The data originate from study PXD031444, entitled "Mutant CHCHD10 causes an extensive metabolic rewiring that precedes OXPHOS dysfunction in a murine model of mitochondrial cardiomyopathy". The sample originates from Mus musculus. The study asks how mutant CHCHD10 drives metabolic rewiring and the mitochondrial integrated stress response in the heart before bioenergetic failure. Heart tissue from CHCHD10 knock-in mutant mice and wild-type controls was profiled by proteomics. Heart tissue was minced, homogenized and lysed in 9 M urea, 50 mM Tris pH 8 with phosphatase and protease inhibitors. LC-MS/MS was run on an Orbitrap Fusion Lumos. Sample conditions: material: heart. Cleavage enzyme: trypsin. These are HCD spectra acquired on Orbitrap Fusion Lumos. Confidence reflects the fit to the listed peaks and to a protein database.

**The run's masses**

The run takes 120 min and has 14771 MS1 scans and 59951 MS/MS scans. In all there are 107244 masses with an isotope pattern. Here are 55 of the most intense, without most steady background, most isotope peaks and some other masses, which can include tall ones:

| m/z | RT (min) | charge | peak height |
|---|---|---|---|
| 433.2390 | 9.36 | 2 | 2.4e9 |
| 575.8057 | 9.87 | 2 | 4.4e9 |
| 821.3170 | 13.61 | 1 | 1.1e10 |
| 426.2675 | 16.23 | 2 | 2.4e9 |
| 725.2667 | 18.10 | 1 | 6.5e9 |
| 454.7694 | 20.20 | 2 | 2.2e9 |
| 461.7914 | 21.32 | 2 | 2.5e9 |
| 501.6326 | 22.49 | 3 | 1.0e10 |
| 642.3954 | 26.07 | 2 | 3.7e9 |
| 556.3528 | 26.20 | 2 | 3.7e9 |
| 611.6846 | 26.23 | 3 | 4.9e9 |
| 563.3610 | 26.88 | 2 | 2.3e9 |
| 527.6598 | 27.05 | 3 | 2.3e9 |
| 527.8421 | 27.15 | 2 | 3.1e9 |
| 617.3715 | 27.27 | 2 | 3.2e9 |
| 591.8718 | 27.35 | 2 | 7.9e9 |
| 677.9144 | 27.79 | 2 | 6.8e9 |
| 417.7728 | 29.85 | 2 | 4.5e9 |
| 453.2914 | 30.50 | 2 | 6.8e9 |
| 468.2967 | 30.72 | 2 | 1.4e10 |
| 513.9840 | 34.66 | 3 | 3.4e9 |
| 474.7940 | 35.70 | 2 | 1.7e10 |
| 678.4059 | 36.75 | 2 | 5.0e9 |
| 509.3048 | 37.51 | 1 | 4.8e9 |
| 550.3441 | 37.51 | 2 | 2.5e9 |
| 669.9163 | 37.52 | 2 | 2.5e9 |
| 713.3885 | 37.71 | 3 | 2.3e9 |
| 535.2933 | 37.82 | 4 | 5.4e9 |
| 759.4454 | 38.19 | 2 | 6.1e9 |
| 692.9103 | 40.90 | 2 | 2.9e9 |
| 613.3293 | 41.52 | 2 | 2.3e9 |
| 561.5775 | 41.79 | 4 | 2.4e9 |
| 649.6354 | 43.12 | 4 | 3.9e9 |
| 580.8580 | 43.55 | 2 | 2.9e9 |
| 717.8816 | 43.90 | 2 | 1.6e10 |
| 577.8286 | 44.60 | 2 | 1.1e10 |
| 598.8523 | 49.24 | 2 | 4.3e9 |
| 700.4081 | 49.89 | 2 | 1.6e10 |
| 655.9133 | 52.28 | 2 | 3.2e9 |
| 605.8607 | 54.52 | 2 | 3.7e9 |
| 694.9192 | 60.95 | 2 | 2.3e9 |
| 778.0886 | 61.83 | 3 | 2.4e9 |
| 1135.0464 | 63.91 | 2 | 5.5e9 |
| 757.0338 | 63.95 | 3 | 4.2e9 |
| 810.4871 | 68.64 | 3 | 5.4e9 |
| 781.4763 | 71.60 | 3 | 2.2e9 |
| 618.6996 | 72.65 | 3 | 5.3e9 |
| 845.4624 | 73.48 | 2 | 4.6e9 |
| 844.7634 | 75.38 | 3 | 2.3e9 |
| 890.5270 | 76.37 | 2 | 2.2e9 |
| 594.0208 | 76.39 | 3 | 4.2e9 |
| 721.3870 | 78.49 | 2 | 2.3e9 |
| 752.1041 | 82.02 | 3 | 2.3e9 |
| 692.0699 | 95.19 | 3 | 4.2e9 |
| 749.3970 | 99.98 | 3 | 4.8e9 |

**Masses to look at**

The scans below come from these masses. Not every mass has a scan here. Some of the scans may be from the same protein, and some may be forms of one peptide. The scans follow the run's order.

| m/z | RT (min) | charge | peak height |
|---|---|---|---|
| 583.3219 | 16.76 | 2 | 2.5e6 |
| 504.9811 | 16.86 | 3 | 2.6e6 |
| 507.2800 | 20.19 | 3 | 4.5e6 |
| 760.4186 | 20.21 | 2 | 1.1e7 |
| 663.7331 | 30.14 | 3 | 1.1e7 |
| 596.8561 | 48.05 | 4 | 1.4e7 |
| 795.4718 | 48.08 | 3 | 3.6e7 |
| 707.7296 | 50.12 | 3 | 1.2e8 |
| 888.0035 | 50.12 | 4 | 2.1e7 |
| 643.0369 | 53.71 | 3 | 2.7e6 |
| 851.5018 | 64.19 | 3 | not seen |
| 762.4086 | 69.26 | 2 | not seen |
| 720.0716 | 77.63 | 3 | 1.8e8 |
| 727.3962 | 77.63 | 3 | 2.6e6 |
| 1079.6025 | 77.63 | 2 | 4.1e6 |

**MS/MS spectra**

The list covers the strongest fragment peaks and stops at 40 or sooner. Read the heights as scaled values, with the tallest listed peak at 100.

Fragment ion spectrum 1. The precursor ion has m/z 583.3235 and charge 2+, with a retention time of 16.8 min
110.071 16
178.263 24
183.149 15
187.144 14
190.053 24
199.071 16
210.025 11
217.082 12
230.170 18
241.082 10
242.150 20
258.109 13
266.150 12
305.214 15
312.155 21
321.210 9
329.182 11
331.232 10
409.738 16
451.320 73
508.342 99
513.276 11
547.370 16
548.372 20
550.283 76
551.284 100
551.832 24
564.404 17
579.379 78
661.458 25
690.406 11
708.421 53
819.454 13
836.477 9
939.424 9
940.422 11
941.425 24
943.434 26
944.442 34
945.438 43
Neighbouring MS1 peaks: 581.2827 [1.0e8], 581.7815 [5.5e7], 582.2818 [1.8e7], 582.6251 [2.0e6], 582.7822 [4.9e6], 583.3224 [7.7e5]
What each peak is: 508.34 [y2] | 579.38 [y3] | 451.32 [y1] | 708.42 [y4] | 312.16 [b3-18] | 199.07 [b2-18] | 409.74 [y5-18^2+] | 305.21 [intact tag] | 258.11 [int EAG] | 819.45 [y5-17] | 217.08 [b2] | 329.18 [int SLQ] | 690.41 [y4-18] | 836.48 [y5]
Likeliest peptide: ESLQEAGK(+304.21)
Est. probability: 0.99

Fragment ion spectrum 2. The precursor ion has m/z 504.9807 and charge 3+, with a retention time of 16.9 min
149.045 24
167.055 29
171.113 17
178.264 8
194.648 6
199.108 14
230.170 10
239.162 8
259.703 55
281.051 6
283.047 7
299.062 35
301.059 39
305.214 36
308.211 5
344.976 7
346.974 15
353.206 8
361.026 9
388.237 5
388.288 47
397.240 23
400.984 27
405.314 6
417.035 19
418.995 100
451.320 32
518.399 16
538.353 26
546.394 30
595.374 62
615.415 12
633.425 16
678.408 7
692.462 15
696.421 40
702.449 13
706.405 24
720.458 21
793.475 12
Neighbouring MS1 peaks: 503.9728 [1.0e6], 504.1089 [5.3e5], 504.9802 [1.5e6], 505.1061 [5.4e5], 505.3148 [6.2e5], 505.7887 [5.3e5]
What each peak is: 595.37 [y3] | 696.42 [y4] | 305.21 [intact tag] | 451.32 [y1] | 546.39 [b2] | 538.35 [y2] | 397.24 [y5^2+] | 720.46 [b4] | 633.43 [b3] | 518.40 [a2] | 692.46 [a4] | 702.45 [b4-18] | 615.42 [b3-18] | 793.48 [y5] | 678.41 [y4-18] | 405.31 [a1] | 388.24 [y5-18^2+] | 308.21 [b3-18^2+]
Likeliest peptide: K(+304.21)ISSPTGSK(+304.21)
Est. probability: 0.90
Other candidates: (+304.21)-KISSPTGSK(+304.21), probability 0.05
The site of the modification is ambiguous.

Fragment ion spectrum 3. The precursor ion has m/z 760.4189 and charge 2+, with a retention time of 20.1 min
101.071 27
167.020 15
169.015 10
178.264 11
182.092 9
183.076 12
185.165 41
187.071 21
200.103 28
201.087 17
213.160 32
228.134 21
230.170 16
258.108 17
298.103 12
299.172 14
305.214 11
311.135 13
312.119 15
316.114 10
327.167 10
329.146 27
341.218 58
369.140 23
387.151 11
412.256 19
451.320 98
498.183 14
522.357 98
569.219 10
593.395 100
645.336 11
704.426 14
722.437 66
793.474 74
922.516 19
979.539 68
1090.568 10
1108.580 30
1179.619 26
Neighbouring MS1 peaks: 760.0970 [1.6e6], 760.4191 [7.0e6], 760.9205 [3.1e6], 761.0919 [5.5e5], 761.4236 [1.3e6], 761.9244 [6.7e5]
What each peak is: 593.40 [y3] | 451.32 [y1] | 522.36 [y2] | 793.47 [y5] | 979.54 [y7] | 722.44 [y4] | 341.22 [b3] | 185.17 [a2] | 213.16 [b2] | 1108.58 [y8] | 200.10 [int QA] | 329.15 [int QAE] | 101.07 [Imm-Q] | 1179.62 [y9] | 187.07 [int EG] | 228.13 [int VQ] | 412.26 [b4] | 922.52 [y6] | 201.09 [int AE] | 258.11 [int AEG] | 299.17 [int VQA] | 704.43 [y4-18] | 311.14 [int QAE-18] | 298.10 [int EGE-18] | 183.08 [int AE-18] | 305.21 [intact tag] | 387.15 [int AEGE] | 645.34 [y10-18^2+] | 1090.57 [y8-18] | 316.11 [int EGE]
Likeliest peptide: IVQAEGEAEAAK(+304.21)
Est. probability: 0.99

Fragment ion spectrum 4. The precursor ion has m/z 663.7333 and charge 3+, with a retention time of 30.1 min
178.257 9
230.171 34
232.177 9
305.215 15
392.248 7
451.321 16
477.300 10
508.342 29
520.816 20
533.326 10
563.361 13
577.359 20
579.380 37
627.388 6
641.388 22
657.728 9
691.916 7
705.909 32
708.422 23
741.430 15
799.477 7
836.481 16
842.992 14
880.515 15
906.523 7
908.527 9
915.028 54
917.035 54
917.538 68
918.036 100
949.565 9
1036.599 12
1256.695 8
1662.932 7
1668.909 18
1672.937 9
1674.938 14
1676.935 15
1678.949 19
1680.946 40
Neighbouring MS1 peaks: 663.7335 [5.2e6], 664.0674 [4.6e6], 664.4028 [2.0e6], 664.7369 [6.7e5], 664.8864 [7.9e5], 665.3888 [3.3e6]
Relative to scan 1, the neutral mass is about 823.55 Da heavier. Recurring here: that scan's y1, y2, y3, y4 and y5.
What each peak is: 579.38 [y3] | 705.91 [b7^2+] | 508.34 [y2] | 708.42 [y4] | 641.39 [b6^2+] | 577.36 [b5^2+] | 520.82 [b4^2+] | 451.32 [y1] | 836.48 [y5] | 741.43 [b8^2+] | 305.22 [intact tag] | 1036.60 [y7] | 477.30 [b3^2+] | 949.57 [y6] | 657.73 [prec-18^3+] | 799.48 [y9^2+] | 392.25 [b1]
Likeliest peptide: (+304.21)-SK(+304.21)ESLQEAGK(+304.21)
Est. probability: 0.99

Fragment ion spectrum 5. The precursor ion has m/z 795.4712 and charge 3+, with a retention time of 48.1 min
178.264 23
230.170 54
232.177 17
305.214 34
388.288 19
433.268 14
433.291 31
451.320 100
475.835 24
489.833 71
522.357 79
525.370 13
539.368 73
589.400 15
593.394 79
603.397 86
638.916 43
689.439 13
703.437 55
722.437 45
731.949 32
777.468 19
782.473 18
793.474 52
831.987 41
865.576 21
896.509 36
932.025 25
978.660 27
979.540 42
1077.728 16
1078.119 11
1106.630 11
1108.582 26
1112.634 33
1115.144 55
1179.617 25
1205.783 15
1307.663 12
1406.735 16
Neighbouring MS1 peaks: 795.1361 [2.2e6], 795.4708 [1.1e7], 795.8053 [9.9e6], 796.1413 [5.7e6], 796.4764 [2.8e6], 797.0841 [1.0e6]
Relative to scan 3, this peptide measures about 864.57 Da heavier. Recurring here: that scan's y1, y2, y3, y4, y5, y7, y8 and y9. Moved by the same mass: scan 3's b2 to 1077.73 (b4 here), b3 to 1205.78 (b5 here).
What each peak is: 451.32 [y1] | 603.40 [b5^2+] | 593.39 [y3] | 522.36 [y2] | 539.37 [b4^2+] | 489.83 [b3^2+] | 703.44 [b7^2+] | 793.47 [y5] | 722.44 [y4] | 638.92 [b6^2+] | 979.54 [y7] | 831.99 [b10^2+] | 896.51 [b11^2+] | 305.21 [intact tag] | 731.95 [b8^2+] | 433.29 [b2^2+] | 978.66 [b3] | 1108.58 [y8] | 932.03 [b12^2+] | 1179.62 [y9] | 865.58 [b2] | 1077.73 [b4] | 1406.74 [y11] | 1205.78 [b5]
Likeliest peptide: (+304.21)-QK(+304.21)IVQAEGEAEAAK(+304.21)
Est. probability: 0.99

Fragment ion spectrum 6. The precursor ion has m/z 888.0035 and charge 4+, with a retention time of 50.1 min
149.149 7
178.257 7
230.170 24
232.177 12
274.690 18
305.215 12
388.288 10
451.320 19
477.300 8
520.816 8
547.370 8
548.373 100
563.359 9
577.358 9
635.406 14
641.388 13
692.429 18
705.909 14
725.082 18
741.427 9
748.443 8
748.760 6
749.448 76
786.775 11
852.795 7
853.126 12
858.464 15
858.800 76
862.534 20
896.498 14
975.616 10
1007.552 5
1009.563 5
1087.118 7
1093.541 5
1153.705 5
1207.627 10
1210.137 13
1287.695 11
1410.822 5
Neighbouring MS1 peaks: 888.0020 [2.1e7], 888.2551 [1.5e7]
Relative to scan 4, this peptide measures about 1559.81 Da heavier. The peaks in common include that scan's b3^2+, b4^2+, b5^2+, b6^2+, b7^2+, b8^2+ and y1.
What each peak is: 548.37 [y2] | 858.80 [b16^3+] | 749.45 [y5] | 862.53 [y6] | 451.32 [y1] | 725.08 [b12^3+] | 274.69 [y2^2+] | 692.43 [y4] | 896.50 [b17^3+] | 705.91 [b7^2+] | 635.41 [y3] | 641.39 [b6^2+] | 305.22 [intact tag] | 1287.70 [b16^2+] | 786.78 [b14^3+] | 975.62 [y7] | 741.43 [b8^2+] | 577.36 [b5^2+] | 477.30 [b3^2+] | 520.82 [b4^2+] | 1087.12 [b12^2+] | 748.76 [b13^3+] | 1153.71 [b5] | 1410.82 [b7]
Likeliest peptide: (+304.21)-SK(+304.21)ESLQEAGK(+304.21)SDANTDLIGGSPK(+304.21)
Est. probability: 0.99

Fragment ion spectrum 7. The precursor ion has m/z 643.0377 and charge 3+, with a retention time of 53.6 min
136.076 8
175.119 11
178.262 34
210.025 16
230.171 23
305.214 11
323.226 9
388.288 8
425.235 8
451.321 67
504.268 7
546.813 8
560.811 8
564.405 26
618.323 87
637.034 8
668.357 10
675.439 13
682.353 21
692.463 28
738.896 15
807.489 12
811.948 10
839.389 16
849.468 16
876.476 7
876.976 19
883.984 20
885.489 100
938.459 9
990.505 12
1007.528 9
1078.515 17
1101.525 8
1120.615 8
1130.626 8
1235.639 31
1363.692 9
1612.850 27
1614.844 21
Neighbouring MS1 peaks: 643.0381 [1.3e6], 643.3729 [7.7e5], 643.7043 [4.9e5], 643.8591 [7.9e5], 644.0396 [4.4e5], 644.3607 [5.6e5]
What each peak is: 618.32 [b8^2+] | 451.32 [y1] | 1235.64 [b8] | 692.46 [y3] | 564.41 [y2] | 682.35 [b9^2+] | 738.90 [b10^2+] | 675.44 [y3-17] | 807.49 [y4] | 990.51 [b6-17] | 305.21 [intact tag] | 1007.53 [b6] | 1363.69 [b9] | 560.81 [b7^2+] | 1120.62 [b7] | 637.03 [prec-18^3+] | 425.24 [b4^2+] | 504.27 [b6^2+]
Likeliest peptide: (+304.21)-QRMESALDQLK(+304.21)
Est. probability: 0.99

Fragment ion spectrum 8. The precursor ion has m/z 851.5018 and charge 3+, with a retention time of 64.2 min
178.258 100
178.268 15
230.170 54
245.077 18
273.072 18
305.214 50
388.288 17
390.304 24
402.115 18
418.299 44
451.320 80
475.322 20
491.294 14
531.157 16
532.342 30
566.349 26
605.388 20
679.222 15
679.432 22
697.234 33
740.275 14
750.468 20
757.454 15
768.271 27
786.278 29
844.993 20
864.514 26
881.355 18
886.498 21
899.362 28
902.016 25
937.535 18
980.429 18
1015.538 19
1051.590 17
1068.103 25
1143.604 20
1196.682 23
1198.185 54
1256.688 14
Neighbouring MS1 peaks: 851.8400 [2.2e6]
What each peak is: 451.32 [y1] | 305.21 [intact tag] | 418.30 [b1] | 532.34 [b3] | 566.35 [y2] | 864.51 [y5] | 902.02 [b11^2+] | 1068.10 [y14^2+] | 390.30 [a1] | 679.43 [y3] | 886.50 [b6] | 750.47 [y4] | 475.32 [b2] | 1143.60 [b8] | 844.99 [b10^2+] | 1015.54 [b7] | 937.54 [b12^2+] | 1051.59 [b14^2+] | 757.45 [b5] | 1256.69 [b9]
Likeliest peptide: (+304.21)-LGGPQEEQIK(+304.21)NAIDK(+304.21)
Est. probability: 0.99

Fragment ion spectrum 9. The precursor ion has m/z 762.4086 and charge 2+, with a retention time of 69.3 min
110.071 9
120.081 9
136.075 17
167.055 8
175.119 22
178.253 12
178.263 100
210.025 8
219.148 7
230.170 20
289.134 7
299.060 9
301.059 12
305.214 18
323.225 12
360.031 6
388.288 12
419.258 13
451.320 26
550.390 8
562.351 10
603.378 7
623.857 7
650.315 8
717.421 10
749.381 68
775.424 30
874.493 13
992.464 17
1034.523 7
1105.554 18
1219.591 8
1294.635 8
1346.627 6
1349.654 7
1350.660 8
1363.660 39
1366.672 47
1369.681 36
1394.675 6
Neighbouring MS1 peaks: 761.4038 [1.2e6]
What each peak is: 749.38 [y6] | 775.42 [b5] | 175.12 [y1] | 1105.55 [b8] | 305.21 [intact tag] | 992.46 [y9] | 874.49 [b6] | 419.26 [b1] | 650.32 [y5] | 603.38 [b3] | 289.13 [y2-17] | 1034.52 [b7]
Likeliest peptide: (+304.21)-NLAGDVC(+57.02)AIMR
Est. probability: 0.90

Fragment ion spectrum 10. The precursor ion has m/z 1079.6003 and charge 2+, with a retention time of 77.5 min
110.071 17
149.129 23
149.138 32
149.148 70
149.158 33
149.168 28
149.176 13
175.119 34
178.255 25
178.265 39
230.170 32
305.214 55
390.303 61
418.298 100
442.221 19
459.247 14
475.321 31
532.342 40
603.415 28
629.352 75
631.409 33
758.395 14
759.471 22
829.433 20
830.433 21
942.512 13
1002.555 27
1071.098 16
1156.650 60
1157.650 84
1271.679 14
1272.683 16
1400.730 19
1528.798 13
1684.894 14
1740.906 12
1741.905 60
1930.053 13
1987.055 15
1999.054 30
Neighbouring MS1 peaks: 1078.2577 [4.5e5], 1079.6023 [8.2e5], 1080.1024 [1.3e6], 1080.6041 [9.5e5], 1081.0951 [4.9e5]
What each peak is: 418.30 [b1] | 1157.65 [y10 iso1] | 629.35 [y5] | 390.30 [a1] | 1156.65 [y10] | 305.21 [intact tag] | 532.34 [b3] | 175.12 [y1] | 631.41 [b4] | 475.32 [b2] | 603.42 [a4] | 1002.56 [b7] | 759.47 [b5] | 830.43 [y7 iso1] | 829.43 [y7] | 442.22 [y3-17] | 110.07 [Imm-H] | 1272.68 [y11 iso1] | 1071.10 [prec-17^2+] | 459.25 [y3] | 1271.68 [y11] | 758.40 [y6] | 942.51 [y8] | 1740.91 [y16]
Likeliest peptide: (+304.21)-IGGVQQDTILAEGLHFR
Est. probability: 0.99

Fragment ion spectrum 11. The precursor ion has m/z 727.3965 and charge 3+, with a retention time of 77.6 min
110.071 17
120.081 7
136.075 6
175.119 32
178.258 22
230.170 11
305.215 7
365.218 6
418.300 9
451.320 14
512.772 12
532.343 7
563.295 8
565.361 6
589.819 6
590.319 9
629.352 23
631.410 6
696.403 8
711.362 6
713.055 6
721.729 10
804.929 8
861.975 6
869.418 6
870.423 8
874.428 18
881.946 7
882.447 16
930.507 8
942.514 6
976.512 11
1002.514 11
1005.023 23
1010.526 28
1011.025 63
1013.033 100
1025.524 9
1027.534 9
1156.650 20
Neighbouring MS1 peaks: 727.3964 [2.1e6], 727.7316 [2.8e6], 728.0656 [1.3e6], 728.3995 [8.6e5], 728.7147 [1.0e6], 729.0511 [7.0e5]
Relative to scan 10, this peptide measures about 21.98 Da heavier. The peaks in common include that scan's b1, b3, b4, y1, y5, y8 and y10.
What each peak is: 175.12 [y1] | 629.35 [y5] | 1156.65 [y10] | 110.07 [Imm-H] | 721.73 [prec-17^3+] | 418.30 [b1] | 305.22 [intact tag] | 532.34 [b3] | 881.95 [y16^2+] | 120.08 [Imm-F] | 631.41 [b4] | 942.51 [y8] | 711.36 [y12^2+]
Likeliest peptide: (+304.21)-IGGVQQDTILAEGLHFR + a sodium ion in place of a proton (+21.982 Da) (site open)
Est. probability: 0.90

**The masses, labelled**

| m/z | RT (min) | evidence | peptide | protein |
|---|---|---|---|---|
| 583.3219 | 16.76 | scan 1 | ESLQEAGK(+304.21) | Slc16a1 |
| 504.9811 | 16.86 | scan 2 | K(+304.21)ISSPTGSK(+304.21) (site uncertain) | Phb2 |
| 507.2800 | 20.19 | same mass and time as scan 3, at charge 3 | IVQAEGEAEAAK(+304.21) | Phb2 |
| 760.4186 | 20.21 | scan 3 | IVQAEGEAEAAK(+304.21) | Phb2 |
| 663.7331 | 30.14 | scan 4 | (+304.21)-SK(+304.21)ESLQEAGK(+304.21) | Slc16a1 |
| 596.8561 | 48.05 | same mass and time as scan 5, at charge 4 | (+304.21)-QK(+304.21)IVQAEGEAEAAK(+304.21) | Phb2 |
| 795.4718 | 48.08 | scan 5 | (+304.21)-QK(+304.21)IVQAEGEAEAAK(+304.21) | Phb2 |
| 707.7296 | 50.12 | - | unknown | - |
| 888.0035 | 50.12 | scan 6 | (+304.21)-SK(+304.21)ESLQEAGK(+304.21)SDANTDLIGGSPK(+304.21) | Slc16a1 |
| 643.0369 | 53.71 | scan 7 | (+304.21)-QRMESALDQLK(+304.21) | Taldo1 |
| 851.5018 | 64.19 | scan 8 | (+304.21)-LGGPQEEQIK(+304.21)NAIDK(+304.21) | Taldo1 |
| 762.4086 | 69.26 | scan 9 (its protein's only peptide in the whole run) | (+304.21)-NLAGDVC(+57.02)AIMR | Smarcc2 (rests on one peptide) |
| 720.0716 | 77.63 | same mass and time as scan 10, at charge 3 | (+304.21)-IGGVQQDTILAEGLHFR | Phb2 |
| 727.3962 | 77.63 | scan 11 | (+304.21)-IGGVQQDTILAEGLHFR with a sodium ion in place of a proton (+21.982 Da); the site is not settled | Phb2 |
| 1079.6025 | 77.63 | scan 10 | (+304.21)-IGGVQQDTILAEGLHFR | Phb2 |

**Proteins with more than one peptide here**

- Scans 1, 4 and 6: 3 peptides of Monocarboxylate transporter 1 (Slc16a1, P53986). These scans cover residues 210-232 of its 493 residues.
- Scans 2, 3, 5, 10 and 11: 4 peptides of Prohibitin-2 (Phb2, O35129). These scans cover residues 55-71, 89-97 and 223-236 of its 299 residues.
- Scans 7 and 8: 2 peptides of Transaldolase (Taldo1, Q93092). These scans cover residues 9-19 and 72-86 of its 337 residues.